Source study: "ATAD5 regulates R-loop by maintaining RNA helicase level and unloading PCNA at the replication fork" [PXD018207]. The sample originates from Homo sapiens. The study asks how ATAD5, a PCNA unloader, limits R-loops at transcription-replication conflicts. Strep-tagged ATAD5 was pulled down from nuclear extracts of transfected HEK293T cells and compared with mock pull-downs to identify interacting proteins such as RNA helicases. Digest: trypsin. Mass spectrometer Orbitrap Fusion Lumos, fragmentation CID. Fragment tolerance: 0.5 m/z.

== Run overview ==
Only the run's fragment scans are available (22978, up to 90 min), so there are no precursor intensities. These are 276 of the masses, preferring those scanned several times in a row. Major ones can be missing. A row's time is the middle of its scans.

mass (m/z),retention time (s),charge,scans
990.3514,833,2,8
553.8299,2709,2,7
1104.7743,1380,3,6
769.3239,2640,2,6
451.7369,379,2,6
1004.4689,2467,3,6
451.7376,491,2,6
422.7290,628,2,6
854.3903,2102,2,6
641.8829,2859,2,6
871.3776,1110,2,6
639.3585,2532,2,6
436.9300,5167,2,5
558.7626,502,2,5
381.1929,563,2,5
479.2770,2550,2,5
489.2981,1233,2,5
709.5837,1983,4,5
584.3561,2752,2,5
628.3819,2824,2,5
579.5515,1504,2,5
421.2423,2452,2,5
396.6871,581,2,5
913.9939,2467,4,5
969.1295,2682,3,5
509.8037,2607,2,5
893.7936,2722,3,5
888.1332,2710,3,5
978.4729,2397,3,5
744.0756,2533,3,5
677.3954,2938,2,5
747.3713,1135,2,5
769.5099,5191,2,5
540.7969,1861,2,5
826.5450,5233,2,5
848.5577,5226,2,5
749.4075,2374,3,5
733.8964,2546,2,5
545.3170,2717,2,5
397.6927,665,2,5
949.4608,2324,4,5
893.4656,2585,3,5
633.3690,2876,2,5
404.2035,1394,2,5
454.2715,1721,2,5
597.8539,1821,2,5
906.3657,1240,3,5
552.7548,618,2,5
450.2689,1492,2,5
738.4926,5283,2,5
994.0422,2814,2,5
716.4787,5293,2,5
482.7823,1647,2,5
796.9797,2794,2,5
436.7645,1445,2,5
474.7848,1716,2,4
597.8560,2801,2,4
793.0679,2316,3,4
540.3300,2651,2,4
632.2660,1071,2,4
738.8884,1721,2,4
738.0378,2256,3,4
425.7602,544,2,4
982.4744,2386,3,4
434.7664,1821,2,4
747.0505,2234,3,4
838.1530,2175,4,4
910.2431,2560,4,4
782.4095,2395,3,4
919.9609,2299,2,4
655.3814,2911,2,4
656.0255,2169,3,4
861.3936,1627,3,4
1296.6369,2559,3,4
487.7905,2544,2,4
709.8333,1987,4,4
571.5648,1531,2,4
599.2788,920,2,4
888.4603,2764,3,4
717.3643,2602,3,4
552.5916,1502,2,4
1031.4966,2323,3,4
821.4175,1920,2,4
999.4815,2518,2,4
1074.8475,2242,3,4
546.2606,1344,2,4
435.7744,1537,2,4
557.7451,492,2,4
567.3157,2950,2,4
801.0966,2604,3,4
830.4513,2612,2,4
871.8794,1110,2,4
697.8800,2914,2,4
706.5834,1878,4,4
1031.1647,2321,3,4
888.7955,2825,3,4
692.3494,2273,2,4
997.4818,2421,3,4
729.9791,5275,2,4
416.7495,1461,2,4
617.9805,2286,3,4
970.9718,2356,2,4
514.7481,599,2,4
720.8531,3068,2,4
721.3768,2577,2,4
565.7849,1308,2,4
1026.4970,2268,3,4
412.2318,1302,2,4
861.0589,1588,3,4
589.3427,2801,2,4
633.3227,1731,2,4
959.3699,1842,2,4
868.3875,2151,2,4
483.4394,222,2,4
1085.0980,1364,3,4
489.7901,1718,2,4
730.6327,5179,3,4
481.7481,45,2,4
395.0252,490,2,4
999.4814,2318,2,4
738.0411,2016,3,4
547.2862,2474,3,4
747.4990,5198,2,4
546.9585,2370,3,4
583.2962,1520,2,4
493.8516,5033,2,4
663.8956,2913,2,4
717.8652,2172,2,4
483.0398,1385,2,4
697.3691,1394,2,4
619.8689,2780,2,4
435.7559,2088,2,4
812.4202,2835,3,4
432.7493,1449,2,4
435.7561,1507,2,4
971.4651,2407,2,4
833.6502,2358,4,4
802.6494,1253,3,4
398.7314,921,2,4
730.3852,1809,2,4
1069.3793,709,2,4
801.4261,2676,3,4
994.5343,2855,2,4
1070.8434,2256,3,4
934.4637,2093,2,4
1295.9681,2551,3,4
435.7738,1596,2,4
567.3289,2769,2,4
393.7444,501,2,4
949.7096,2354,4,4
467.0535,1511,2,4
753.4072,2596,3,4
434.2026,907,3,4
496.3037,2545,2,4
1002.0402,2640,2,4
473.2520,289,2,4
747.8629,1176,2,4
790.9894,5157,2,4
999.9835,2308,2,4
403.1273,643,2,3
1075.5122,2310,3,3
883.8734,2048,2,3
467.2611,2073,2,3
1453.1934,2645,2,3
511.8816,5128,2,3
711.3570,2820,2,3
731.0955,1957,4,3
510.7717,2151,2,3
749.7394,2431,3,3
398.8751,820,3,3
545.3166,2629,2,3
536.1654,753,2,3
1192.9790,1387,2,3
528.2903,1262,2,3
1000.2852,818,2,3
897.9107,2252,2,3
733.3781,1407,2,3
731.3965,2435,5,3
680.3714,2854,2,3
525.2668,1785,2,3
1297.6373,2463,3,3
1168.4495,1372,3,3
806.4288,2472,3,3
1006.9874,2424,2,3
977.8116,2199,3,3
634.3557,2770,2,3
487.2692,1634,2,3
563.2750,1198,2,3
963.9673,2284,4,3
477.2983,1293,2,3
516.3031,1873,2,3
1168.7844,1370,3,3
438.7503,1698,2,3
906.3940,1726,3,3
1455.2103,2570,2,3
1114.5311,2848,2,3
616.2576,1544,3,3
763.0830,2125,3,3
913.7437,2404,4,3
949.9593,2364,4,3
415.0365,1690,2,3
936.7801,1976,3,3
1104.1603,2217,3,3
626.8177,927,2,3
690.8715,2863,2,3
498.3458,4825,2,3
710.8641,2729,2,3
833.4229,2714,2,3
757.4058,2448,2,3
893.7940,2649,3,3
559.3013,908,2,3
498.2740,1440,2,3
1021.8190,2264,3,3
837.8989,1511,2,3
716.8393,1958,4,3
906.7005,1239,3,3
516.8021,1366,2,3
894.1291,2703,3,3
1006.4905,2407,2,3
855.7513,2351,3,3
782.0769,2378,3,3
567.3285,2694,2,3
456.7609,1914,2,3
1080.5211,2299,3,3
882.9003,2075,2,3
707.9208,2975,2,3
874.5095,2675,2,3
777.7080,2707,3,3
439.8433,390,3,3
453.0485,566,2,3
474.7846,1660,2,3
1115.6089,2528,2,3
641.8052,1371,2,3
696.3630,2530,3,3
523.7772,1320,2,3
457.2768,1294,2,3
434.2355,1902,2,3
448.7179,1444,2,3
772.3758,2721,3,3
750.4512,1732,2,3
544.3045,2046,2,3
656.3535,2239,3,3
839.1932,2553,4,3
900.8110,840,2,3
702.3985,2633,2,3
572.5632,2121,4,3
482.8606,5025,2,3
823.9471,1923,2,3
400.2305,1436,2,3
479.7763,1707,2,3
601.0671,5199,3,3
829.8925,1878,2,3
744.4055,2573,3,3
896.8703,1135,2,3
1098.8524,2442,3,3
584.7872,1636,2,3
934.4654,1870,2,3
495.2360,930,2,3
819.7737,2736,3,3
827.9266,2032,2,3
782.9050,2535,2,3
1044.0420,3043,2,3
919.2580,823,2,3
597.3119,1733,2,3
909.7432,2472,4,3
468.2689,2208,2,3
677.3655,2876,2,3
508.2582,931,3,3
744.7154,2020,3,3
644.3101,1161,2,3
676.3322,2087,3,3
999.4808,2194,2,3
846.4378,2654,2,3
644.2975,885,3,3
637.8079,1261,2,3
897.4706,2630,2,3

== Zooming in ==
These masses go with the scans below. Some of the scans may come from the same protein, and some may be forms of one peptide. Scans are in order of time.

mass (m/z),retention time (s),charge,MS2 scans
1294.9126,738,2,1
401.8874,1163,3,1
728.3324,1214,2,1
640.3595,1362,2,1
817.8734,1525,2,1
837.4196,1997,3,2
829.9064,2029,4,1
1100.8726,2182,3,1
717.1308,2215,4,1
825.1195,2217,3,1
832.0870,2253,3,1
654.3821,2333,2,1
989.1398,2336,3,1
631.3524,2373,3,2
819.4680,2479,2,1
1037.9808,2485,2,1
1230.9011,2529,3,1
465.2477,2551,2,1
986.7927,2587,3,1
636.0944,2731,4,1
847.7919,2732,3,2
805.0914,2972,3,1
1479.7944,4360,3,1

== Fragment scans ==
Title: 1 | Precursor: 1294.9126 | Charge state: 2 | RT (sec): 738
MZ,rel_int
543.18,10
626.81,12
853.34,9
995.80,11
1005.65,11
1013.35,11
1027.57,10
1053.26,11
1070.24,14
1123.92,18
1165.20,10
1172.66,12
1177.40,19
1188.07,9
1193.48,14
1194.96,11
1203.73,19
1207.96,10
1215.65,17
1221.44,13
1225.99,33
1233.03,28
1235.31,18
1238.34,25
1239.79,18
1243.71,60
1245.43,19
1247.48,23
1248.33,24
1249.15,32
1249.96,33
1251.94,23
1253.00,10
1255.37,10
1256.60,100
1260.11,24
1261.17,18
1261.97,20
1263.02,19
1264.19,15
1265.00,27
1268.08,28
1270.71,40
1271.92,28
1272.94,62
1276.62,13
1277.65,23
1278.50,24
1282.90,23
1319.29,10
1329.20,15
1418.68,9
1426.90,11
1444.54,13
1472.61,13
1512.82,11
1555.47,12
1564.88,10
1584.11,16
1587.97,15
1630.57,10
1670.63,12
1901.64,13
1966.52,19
Likeliest peptide: not identified

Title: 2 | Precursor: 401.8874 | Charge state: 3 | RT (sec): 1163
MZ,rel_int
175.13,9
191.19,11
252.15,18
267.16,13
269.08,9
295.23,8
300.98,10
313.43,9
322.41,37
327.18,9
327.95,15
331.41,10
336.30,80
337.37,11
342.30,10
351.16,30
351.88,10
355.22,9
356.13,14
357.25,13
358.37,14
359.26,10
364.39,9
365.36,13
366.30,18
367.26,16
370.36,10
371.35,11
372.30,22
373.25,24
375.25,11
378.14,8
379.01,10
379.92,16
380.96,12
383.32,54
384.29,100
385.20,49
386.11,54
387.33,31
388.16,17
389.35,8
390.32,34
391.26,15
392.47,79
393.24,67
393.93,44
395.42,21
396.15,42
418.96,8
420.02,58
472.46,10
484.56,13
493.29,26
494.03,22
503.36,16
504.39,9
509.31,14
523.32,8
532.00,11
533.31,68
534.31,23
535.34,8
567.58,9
Likeliest peptide: AFRQPASDALK, 99%
Assignments: y5 at 533.31 | y5++ at 267.16 | y7++ at 351.16 | y9++ at 493.29 | b3 at 375.25 | b4 at 503.36 | b6++ at 336.30 | b7++ at 379.92 | p-H2O+++ at 396.15 | y5 isotope at 534.31

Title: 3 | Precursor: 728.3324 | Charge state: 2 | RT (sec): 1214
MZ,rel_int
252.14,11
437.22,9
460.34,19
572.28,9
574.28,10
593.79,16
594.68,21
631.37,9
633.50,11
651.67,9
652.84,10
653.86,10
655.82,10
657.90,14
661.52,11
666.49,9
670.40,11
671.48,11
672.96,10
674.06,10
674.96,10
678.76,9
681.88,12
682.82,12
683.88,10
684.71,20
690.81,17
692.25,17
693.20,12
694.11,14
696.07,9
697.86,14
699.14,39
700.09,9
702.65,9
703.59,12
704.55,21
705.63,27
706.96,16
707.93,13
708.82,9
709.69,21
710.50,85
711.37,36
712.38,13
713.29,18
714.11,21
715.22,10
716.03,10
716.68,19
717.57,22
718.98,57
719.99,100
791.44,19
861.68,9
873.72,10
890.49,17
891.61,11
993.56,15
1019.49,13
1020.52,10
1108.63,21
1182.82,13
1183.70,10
Likeliest peptide: C[Carbamidomethyl]LYEVGRDDNSK, 99%
Assignments: y7 at 791.44 | y8 at 890.49 | y9 at 1019.49 | b3 at 437.22 | b8 at 993.56 | b9 at 1108.63 | p-H2O++ at 718.98 | y8 isotope at 891.61 | y9 isotope at 1020.52

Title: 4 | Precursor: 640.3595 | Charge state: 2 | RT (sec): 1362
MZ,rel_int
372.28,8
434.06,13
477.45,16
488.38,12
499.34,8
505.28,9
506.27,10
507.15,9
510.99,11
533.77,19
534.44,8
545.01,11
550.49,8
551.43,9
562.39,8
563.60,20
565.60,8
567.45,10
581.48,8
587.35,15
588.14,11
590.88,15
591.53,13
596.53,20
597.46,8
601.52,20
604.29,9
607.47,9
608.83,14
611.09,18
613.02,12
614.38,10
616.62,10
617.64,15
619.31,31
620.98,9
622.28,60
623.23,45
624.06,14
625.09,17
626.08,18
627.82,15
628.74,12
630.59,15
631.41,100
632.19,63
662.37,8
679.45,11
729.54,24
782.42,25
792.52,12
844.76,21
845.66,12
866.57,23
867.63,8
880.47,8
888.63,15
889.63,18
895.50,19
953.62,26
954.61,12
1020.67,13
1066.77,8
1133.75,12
Likeliest peptide: VNLSHQLNNIK, 99%
Assignments: y4 at 488.38 | y5 at 601.52 | y6 at 729.54 | y7 at 866.57 | y7++ at 434.06 | y8 at 953.62 | y8++ at 477.45 | y9 at 1066.77 | y10++ at 590.88 | b5 at 551.43 | b6 at 679.45 | b7 at 792.52 | b9 at 1020.67 | b10 at 1133.75 | b5-NH3 at 534.44 | b6-NH3 at 662.37 | b8-H2O at 888.63 | b8-NH3 at 889.63 | p-H2O++ at 631.41 | y7 isotope at 867.63 | y8 isotope at 954.61

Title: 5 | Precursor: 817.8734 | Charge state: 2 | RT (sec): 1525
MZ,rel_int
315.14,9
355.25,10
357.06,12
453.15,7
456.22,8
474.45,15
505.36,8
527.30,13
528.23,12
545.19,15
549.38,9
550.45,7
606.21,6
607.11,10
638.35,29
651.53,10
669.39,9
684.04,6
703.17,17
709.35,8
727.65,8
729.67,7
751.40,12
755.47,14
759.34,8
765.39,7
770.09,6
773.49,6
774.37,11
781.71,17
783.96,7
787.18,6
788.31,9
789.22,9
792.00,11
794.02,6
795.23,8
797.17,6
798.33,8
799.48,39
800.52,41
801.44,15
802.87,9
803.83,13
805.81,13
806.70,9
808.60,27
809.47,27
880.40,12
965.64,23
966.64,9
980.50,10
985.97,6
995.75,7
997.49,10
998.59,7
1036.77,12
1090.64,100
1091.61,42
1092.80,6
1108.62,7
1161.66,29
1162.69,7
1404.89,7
Likeliest peptide: TENEAPIEISSDDSK, 90%
Assignments: y6 at 638.35 | y7 at 751.40 | y8 at 880.40 | y10 at 1090.64 | y11 at 1161.66 | y13++ at 703.17 | b5 at 545.19 | b7 at 755.47 | b9 at 997.49 | b4-H2O at 456.22 | b5-H2O at 527.30 | b9-NH3 at 980.50 | b9 isotope at 998.59 | y10 isotope at 1091.61 | y11 isotope at 1162.69

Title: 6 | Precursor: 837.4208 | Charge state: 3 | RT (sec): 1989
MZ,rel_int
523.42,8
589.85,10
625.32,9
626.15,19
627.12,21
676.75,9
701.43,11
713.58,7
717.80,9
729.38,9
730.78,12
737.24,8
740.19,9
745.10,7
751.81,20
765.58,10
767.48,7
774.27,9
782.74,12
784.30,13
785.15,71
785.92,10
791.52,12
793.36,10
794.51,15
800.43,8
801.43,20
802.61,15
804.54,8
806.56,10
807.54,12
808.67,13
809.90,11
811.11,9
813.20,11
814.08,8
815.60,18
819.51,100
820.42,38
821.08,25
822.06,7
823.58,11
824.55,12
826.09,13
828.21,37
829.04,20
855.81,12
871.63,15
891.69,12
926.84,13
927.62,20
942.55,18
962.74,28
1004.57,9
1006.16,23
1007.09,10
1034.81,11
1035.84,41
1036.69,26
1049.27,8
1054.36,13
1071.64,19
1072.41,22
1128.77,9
Likeliest peptide: VGVLAM[Oxidation]AAAAAPPPVKDC[Carbamidomethyl]EIEPC[Carbamidomethyl]K, 90%
Assignments: y13++ at 785.15 | y16++ at 891.69 | y18++ at 962.74 | y19++ at 1035.84 | y20++ at 1071.64 | b8 at 729.38 | b9 at 800.43 | b11 at 942.55 | b21++ at 1054.36

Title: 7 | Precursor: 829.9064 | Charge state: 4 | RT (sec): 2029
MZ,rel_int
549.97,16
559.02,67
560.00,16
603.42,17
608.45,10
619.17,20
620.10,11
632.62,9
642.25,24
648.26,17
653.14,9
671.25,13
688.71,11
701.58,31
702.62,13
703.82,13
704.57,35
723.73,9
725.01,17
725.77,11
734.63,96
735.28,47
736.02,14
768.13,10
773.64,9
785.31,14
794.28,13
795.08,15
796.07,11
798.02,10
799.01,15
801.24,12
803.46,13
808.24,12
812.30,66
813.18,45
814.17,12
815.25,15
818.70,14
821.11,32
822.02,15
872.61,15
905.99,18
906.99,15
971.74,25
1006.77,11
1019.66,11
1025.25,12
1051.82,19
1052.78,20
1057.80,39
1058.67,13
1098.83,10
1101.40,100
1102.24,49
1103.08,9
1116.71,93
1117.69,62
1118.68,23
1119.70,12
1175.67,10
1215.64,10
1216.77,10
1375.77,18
Likeliest peptide: SHKENKVEEIPDSTM[Oxidation]SIC[Carbamidomethyl]VPSETVDEIVK, 90%
Assignments: y5 at 603.42 | y7 at 803.46 | y9 at 1019.66 | y10 at 1116.71 | y10++ at 559.02 | y11 at 1215.64 | y12 at 1375.77 | b14++ at 798.02 | b17++ at 971.74 | b18+++ at 701.58 | b19++ at 1101.40 | b19+++ at 734.63 | b28+++ at 1057.80 | y10 isotope at 1117.69

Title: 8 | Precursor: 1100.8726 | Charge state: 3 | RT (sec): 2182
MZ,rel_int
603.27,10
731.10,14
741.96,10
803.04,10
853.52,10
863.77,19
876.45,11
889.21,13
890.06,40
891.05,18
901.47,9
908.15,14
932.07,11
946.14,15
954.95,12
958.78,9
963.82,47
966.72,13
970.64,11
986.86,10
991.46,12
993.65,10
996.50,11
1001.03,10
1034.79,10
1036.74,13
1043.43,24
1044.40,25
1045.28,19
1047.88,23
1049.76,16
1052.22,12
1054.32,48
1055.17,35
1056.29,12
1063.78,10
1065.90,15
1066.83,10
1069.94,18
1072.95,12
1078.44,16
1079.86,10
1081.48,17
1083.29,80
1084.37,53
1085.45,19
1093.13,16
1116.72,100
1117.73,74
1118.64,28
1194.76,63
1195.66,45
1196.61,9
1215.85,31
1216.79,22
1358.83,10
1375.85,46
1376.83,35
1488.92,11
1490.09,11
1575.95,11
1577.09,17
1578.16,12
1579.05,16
Compared with scan 7, the neutral mass is about 16.00 Da lighter. Shared peaks include that scan's y5, y10, y11 and y12. Moved by the same mass, divided by the ion's charge: that scan's b17++ to 963.82, b19++ to 1093.13.
Likeliest peptide: SHKENKVEEIPDSTMSIC[Carbamidomethyl]VPSETVDEIVK, 90%
Assignments: y5 at 603.27 | y10 at 1116.72 | y11 at 1215.85 | y12 at 1375.85 | y13 at 1488.92 | y14 at 1575.95 | y19++ at 1054.32 | b9 at 1081.48 | b10 at 1194.76 | b15++ at 863.77 | b17++ at 963.82 | b19++ at 1093.13 | y12-NH3 at 1358.83 | b18-H2O++ at 1034.79 | y10 isotope at 1117.73 | b10 isotope at 1195.66 | y11 isotope at 1216.79 | y12 isotope at 1376.83 | y13 isotope at 1490.09

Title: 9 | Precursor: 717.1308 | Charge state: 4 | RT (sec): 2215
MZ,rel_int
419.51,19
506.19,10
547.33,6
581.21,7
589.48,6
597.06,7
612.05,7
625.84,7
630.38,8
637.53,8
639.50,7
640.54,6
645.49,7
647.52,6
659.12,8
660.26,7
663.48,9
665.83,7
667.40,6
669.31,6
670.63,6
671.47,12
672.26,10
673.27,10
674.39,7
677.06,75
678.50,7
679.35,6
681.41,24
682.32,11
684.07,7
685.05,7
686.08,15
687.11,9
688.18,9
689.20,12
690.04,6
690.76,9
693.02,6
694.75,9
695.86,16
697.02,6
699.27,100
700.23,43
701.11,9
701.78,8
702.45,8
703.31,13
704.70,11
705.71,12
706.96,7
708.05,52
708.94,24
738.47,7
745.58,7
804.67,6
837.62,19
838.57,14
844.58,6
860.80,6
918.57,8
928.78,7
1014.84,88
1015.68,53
Likeliest peptide: not identified

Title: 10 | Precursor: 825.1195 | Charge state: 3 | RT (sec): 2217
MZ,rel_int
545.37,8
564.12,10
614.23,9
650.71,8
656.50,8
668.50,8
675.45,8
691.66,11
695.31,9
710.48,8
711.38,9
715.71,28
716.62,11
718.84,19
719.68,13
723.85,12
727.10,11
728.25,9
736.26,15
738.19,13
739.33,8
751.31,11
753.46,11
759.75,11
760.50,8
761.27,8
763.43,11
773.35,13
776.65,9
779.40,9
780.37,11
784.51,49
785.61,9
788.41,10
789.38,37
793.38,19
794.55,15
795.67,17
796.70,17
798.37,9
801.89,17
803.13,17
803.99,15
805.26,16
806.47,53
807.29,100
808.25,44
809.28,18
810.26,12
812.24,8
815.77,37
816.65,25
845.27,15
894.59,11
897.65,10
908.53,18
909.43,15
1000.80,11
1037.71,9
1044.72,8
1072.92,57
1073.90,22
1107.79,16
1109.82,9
Likeliest peptide: GEAAPGQGQAAVKAEPLLGAPGELLK with an M+1 precursor, 50%
Assignments: y6 at 656.50 | y8 at 784.51 | y9 at 897.65 | y11 at 1107.79 | y14++ at 718.84 | y22++ at 1072.92 | b8 at 668.50 | b12 at 1037.71 | b18++ at 845.27 | y8 isotope at 785.61

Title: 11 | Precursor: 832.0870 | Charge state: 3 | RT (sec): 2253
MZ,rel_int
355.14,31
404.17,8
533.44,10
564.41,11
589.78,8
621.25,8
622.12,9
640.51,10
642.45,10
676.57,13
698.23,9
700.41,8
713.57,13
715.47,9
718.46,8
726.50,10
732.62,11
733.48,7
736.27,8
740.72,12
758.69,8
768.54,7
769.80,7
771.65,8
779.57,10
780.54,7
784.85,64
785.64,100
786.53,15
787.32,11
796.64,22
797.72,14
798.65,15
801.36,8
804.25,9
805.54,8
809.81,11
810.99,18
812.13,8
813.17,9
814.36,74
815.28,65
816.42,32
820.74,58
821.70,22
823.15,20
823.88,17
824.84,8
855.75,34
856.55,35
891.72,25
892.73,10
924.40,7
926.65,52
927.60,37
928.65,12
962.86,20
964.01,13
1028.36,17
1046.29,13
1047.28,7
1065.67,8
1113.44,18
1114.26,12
Relative to scan 6, the neutral mass is about 16.00 Da lighter. Shared peaks include scan 6's y16++ and y18++. Shifted by that mass, divided by the ion's charge: scan 6's b8 to 713.57, b11 to 926.65, b21++ to 1046.29.
Likeliest peptide: VGVLAMAAAAAPPPVKDC[Carbamidomethyl]EIEPC[Carbamidomethyl]K, 99%
Assignments: y4 at 533.44 | y14++ at 820.74 | y16++ at 891.72 | y18++ at 962.86 | y19++ at 1028.36 | b8 at 713.57 | b10 at 855.75 | b11 at 926.65 | b21++ at 1046.29 | b17-H2O++ at 771.65 | b7 or y18+++ at 642.45 | y13++ or b9 at 784.85 | b11 isotope at 927.60

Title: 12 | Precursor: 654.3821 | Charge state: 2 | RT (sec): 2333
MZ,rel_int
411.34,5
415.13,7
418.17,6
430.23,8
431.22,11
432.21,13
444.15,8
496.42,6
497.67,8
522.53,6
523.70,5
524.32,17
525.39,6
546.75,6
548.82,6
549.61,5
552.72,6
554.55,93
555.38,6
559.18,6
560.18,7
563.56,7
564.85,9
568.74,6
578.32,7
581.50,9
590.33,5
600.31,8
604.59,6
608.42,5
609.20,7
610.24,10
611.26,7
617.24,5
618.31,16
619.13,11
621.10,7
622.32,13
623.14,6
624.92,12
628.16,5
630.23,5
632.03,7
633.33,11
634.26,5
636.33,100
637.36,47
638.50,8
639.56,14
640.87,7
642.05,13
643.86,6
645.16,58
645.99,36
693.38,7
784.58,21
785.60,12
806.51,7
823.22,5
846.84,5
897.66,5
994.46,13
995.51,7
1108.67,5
Likeliest peptide: AEPLLGAPGELLK, 99%
Assignments: y8 at 784.58 | y9 at 897.66 | y11++ at 554.55 | b4 at 411.34 | b5 at 524.32 | b6 at 581.50 | b9 at 806.51 | y6-NH3 at 639.56 | b6-H2O at 563.56 | a5 at 496.42 | p-H2O++ at 645.16 | b5 isotope at 525.39 | y8 isotope at 785.60

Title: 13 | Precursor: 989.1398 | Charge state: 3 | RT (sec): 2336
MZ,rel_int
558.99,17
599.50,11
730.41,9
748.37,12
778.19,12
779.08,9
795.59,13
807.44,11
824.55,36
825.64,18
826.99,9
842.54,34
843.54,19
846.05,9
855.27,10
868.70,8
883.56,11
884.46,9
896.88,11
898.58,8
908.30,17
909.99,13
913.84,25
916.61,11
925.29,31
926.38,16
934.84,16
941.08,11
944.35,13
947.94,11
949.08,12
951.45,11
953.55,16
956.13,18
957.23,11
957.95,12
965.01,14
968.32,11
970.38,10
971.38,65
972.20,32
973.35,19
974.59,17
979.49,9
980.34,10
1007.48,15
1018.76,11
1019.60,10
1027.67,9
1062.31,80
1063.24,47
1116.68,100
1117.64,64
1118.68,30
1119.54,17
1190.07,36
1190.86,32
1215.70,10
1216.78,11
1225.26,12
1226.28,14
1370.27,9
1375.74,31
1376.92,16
Likeliest peptide: ENKVEEIPDSTM[Oxidation]SIC[Carbamidomethyl]VPSETVDEIVK with an M+1 precursor, 75% / EN[Deamidated]KVEEIPDSTM[Oxidation]SIC[Carbamidomethyl]VPSETVDEIVK, 15%
A deamidated peptide is hard to tell from a heavier isotope of the unmodified one.
Assignments for the leading candidate: y10 at 1116.68 | y10++ at 558.99 | y11 at 1215.70 | y12 at 1375.74 | y17++ at 956.13 | y19++ at 1062.31 | b7 at 842.54 | b14++ at 795.59 | b16++ at 925.29 | b7-H2O at 824.55 | b7-H2O isotope at 825.64 | b7 isotope at 843.54 | y10 isotope at 1117.64 | y12 isotope at 1376.92

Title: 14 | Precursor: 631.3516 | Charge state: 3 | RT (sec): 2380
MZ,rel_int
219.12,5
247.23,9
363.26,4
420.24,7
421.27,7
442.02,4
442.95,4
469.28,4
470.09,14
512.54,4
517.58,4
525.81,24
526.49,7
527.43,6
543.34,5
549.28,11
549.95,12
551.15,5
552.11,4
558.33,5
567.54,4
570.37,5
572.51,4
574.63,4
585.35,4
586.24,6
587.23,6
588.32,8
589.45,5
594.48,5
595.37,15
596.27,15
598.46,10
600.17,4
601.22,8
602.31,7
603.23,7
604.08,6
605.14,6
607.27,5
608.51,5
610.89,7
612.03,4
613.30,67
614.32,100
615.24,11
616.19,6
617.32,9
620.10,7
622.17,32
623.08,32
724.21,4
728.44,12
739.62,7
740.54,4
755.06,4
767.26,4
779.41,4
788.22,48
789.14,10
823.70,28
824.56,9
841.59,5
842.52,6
Likeliest peptide: VFAPPKPSNILDYFRK, 99%
Assignments: y4 at 613.30 | y5 at 728.44 | y6 at 841.59 | y12++ at 739.62 | y13++ at 788.22 | y14++ at 823.70 | y15+++ at 598.46 | b2 at 247.23 | b9++ at 470.09 | y4-H2O at 595.37 | y4-NH3 at 596.27 | y13+++ or y8-H2O++ at 525.81

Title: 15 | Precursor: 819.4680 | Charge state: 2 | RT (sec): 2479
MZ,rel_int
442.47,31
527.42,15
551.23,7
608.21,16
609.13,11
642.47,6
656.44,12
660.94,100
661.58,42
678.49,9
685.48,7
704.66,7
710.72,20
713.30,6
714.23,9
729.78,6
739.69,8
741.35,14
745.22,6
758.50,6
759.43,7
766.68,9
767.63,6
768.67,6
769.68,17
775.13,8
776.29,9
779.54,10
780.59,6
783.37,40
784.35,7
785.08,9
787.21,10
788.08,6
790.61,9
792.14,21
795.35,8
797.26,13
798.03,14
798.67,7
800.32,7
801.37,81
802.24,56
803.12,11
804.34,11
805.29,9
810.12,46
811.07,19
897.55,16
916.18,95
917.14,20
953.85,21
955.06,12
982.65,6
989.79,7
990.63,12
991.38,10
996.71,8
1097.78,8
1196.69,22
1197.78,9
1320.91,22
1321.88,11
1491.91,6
Likeliest peptide: SMVPVQVQLDVPVVK, 99%
Assignments: y4 at 442.47 | y6 at 656.44 | y7 at 769.68 | y8 at 897.55 | y9 at 996.71 | y12 at 1320.91 | y12++ at 660.94 | y13++ at 710.72 | y14++ at 776.29 | b6 at 642.47 | b7 at 741.35 | b9 at 982.65 | b10 at 1097.78 | b11 at 1196.69 | b14 at 1491.91 | p-H2O++ at 810.12 | b11 isotope at 1197.78 | y12 isotope at 1321.88

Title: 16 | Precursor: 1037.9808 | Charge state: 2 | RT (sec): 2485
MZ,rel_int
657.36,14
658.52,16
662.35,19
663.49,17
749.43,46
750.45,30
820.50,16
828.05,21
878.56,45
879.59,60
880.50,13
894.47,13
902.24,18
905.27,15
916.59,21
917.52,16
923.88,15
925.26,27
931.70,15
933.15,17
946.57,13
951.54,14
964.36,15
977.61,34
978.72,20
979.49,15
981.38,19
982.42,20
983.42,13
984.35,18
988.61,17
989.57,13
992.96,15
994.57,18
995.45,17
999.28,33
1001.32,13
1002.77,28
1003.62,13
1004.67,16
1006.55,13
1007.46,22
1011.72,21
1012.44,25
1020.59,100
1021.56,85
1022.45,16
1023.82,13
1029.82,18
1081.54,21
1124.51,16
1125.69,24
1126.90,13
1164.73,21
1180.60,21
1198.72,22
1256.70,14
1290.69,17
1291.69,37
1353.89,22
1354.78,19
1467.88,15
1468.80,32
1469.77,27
Likeliest peptide: EDYSLNNDFVESSTSVLR, 90%
Assignments: y6 at 662.35 | y7 at 749.43 | y8 at 878.56 | y9 at 977.61 | y10 at 1124.51 | y12 at 1353.89 | y13 at 1467.88 | b8 at 951.54 | b9-NH3 at 1081.54 | b10-NH3 at 1180.60 | y9 isotope at 978.72 | y12 isotope at 1354.78

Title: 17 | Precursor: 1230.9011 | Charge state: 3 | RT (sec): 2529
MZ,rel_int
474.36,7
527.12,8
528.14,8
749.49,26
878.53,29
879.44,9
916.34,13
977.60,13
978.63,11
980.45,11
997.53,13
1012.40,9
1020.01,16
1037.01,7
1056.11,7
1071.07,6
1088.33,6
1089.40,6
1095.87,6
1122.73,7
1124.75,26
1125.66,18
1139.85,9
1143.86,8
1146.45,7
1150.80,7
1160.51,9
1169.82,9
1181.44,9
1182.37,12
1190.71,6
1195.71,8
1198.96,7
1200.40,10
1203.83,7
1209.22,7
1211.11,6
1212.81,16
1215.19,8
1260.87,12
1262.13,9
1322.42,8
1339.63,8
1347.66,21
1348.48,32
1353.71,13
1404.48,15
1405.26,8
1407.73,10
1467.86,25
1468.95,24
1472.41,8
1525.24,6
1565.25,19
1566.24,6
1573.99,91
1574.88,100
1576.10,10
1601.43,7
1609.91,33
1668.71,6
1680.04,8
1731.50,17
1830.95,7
Compared with scan 16, the neutral mass is about 1615.73 Da heavier. Shared peaks include that scan's y7, y8, y9, y10, y12 and y13.
Likeliest peptide: TENEAPIEISSDDSKEDYSLNNDFVESSTSVLR, 99%
Assignments: y7 at 749.49 | y8 at 878.53 | y9 at 977.60 | y10 at 1124.75 | y12 at 1353.71 | y13 at 1467.86 | y16 at 1830.95 | y16++ at 916.34 | y22++ at 1260.87 | y24++ at 1347.66 | y25++ at 1404.48 | y27++ at 1525.24 | y28++ at 1573.99 | b9 at 997.53 | b18++ at 1012.40 | b19++ at 1056.11 | b21++ at 1169.82 | b9-NH3 at 980.45 | b21-H2O++ at 1160.51 | b24-H2O++ at 1348.48 | y8 isotope at 879.44 | y10 isotope at 1125.66

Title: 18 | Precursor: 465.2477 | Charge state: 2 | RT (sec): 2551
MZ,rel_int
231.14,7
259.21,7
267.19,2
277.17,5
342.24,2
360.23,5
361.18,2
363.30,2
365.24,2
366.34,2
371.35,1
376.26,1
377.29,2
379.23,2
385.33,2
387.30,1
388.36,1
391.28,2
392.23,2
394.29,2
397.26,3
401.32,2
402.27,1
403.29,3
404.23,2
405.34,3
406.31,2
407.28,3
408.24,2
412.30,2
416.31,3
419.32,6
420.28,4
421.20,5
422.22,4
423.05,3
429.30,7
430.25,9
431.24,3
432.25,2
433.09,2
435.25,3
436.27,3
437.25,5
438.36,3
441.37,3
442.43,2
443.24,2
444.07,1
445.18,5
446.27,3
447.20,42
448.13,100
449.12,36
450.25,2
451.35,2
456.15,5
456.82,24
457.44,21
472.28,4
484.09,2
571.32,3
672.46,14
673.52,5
Likeliest peptide: no peptide assigned

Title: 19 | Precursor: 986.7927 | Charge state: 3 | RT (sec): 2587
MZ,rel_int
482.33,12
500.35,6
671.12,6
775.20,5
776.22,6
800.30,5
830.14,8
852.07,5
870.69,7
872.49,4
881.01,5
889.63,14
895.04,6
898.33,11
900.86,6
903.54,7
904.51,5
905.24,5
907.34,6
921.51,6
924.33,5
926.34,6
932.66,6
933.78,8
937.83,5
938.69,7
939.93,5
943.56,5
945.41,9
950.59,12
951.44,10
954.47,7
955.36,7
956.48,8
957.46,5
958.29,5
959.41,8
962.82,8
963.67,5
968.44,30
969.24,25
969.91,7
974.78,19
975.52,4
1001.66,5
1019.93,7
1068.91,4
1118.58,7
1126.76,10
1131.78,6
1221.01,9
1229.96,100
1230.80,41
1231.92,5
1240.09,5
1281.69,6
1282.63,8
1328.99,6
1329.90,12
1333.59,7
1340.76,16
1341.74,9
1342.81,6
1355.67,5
Likeliest peptide: SPESVPVDSNKDC[Carbamidomethyl]TTPLEMFSNVEFK with an M+1 precursor, 55% / SPESVPVDSN[Deamidated]KDC[Carbamidomethyl]TTPLEMFSNVEFK, 5%
A deamidated peptide is hard to tell from a heavier isotope of the unmodified one.
Assignments for the leading candidate: y8 at 1001.66 | y11 at 1340.76 | y14++ at 852.07 | y19++ at 1131.78 | y21++ at 1229.96 | b5 at 500.35 | b9 at 898.33 | b5-H2O at 482.33 | y21-H2O++ or y21-NH3++ at 1221.01 | y11 isotope at 1341.74

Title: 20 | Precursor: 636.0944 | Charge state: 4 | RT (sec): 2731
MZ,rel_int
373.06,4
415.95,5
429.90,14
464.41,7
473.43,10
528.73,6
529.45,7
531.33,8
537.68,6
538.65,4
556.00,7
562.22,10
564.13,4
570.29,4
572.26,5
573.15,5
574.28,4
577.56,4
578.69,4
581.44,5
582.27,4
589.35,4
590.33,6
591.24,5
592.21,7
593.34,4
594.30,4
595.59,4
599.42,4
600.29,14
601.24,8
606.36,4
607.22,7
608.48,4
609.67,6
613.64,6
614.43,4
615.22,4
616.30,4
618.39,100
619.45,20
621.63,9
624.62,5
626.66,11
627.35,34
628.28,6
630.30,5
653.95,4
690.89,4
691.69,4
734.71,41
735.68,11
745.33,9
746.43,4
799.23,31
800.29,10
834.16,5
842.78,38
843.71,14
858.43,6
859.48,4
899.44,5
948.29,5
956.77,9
Likeliest peptide: C[Carbamidomethyl]RDVVDLSESLPLAEELNLLKK, 90%
Assignments: y13++ at 734.71 | y14++ at 799.23 | y15+++ at 562.22 | y17++ at 956.77 | b4 at 531.33 | b5 at 630.30 | b6 at 745.33 | b7 at 858.43 | b7++ at 429.90 | b8++ at 473.43 | y15++ or b15++ at 842.78 | b6 isotope at 746.43 | b7 isotope at 859.48

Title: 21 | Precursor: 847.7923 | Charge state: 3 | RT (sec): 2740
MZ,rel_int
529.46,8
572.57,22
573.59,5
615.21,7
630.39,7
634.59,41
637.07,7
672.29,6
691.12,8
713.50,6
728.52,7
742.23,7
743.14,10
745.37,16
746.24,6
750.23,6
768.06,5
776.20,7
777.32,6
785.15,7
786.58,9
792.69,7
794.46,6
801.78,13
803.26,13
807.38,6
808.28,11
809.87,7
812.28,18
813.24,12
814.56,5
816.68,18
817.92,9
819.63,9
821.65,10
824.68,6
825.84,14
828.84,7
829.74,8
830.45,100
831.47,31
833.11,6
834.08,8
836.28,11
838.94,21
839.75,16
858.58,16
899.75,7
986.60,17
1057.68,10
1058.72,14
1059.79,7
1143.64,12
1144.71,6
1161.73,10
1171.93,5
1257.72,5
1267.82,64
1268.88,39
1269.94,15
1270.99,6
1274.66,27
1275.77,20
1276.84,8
The same neutral mass as scan 20, in a different charge state and at about the same time. Recurring here: scan 20's b5, b6 and b7.
Likeliest peptide: C[Carbamidomethyl]RDVVDLSESLPLAEELNLLKK, 90%
Assignments: y6 at 728.52 | y8 at 986.60 | y9 at 1057.68 | y9++ at 529.46 | y11 at 1267.82 | y11++ at 634.59 | y12++ at 691.12 | b5 at 630.39 | b6 at 745.37 | b7 at 858.58 | b11 at 1274.66 | b13++ at 743.14 | b10-H2O at 1143.64 | a7 at 830.45 | b6 isotope at 746.24 | b10-H2O isotope at 1144.71 | y11 isotope at 1268.88 | b11 isotope at 1275.77

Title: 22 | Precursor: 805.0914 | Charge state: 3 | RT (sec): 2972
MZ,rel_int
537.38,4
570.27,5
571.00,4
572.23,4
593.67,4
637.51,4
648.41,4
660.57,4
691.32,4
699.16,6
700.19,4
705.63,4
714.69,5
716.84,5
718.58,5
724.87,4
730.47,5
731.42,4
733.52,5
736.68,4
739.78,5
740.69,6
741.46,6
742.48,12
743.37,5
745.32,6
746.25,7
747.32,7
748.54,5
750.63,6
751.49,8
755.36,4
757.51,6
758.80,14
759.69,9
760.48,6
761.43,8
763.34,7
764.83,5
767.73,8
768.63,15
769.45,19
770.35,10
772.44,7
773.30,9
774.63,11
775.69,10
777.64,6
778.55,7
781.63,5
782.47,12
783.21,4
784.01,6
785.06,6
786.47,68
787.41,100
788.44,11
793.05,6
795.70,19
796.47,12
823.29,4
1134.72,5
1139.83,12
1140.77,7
Likeliest peptide: C[Carbamidomethyl]RDVVDLSESLPLAEELNLLK, 90%
Assignments: y10 at 1139.83 | b6 at 745.32 | b14-H2O++ or y14-H2O++ at 769.45 | y10 isotope at 1140.77

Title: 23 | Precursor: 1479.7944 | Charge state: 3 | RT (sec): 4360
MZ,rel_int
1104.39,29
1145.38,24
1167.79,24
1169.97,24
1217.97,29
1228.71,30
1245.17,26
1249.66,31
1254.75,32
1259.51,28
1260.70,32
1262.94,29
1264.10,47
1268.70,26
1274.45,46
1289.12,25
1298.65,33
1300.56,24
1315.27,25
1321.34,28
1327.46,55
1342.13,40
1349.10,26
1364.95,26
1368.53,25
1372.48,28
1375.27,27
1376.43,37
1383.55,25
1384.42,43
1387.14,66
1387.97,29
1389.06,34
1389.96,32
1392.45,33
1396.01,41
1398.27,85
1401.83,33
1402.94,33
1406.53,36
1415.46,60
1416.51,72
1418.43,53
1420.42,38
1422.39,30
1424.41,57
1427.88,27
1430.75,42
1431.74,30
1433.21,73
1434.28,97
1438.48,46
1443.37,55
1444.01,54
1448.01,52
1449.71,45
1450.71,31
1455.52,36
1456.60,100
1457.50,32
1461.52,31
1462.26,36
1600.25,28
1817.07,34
Likeliest peptide: IQFNDLQSLLCATLQNVLRKVQHQDALQISDVVM[Oxidation]ASLLR, 25%
Assignments: y22++ at 1268.70 | y24++ at 1375.27 | b22++ at 1264.10 | b32++ at 1817.07

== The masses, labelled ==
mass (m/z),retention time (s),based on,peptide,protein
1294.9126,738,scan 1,unlabelled,-
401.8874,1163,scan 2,AFRQPASDALK,ATAD5
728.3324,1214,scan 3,C[Carbamidomethyl]LYEVGRDDNSK,ATAD5
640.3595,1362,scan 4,VNLSHQLNNIK,ATAD5
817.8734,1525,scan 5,TENEAPIEISSDDSK,ATAD5
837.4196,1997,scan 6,VGVLAM[Oxidation]AAAAAPPPVKDC[Carbamidomethyl]EIEPC[Carbamidomethyl]K,ATAD5
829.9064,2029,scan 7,SHKENKVEEIPDSTM[Oxidation]SIC[Carbamidomethyl]VPSETVDEIVK,ATAD5
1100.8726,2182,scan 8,SHKENKVEEIPDSTMSIC[Carbamidomethyl]VPSETVDEIVK,ATAD5
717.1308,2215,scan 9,unlabelled,-
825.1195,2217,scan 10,GEAAPGQGQAAVKAEPLLGAPGELLK with an M+1 precursor (uncertain),"HOXB9, if the peptide is right"
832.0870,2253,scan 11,VGVLAMAAAAAPPPVKDC[Carbamidomethyl]EIEPC[Carbamidomethyl]K,ATAD5
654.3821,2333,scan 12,AEPLLGAPGELLK,HOXB9
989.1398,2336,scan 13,ENKVEEIPDSTM[Oxidation]SIC[Carbamidomethyl]VPSETVDEIVK with an M+1 precursor (uncertain),ATAD5
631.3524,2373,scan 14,VFAPPKPSNILDYFRK,ATAD5
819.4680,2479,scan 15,SMVPVQVQLDVPVVK,RCC1
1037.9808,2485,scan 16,EDYSLNNDFVESSTSVLR,ATAD5
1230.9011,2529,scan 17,TENEAPIEISSDDSKEDYSLNNDFVESSTSVLR,ATAD5
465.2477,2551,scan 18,unlabelled,-
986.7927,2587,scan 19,SPESVPVDSNKDC[Carbamidomethyl]TTPLEMFSNVEFK with an M+1 precursor (uncertain),"ATAD5, if the peptide is right"
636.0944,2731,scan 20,C[Carbamidomethyl]RDVVDLSESLPLAEELNLLKK,ATAD5
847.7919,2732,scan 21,C[Carbamidomethyl]RDVVDLSESLPLAEELNLLKK,ATAD5
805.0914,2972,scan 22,C[Carbamidomethyl]RDVVDLSESLPLAEELNLLK,ATAD5
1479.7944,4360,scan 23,IQFNDLQSLLCATLQNVLRKVQHQDALQISDVVM[Oxidation]ASLLR (only a guess),"KPNB1, if the peptide is right"

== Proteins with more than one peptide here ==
- Scans 2, 3, 4, 5, 6, 7, 8, 11, 13, 14, 16, 17, 20, 21 and 22: 12 peptides of ATPase family AAA domain-containing protein 5 (ATAD5, Q96QE3). These scans cover residues 2-25, 53-68, 117-160, 210-231, 273-301, 406-416 and 433-444 of its 1844 residues. Scan 19 may belong here too.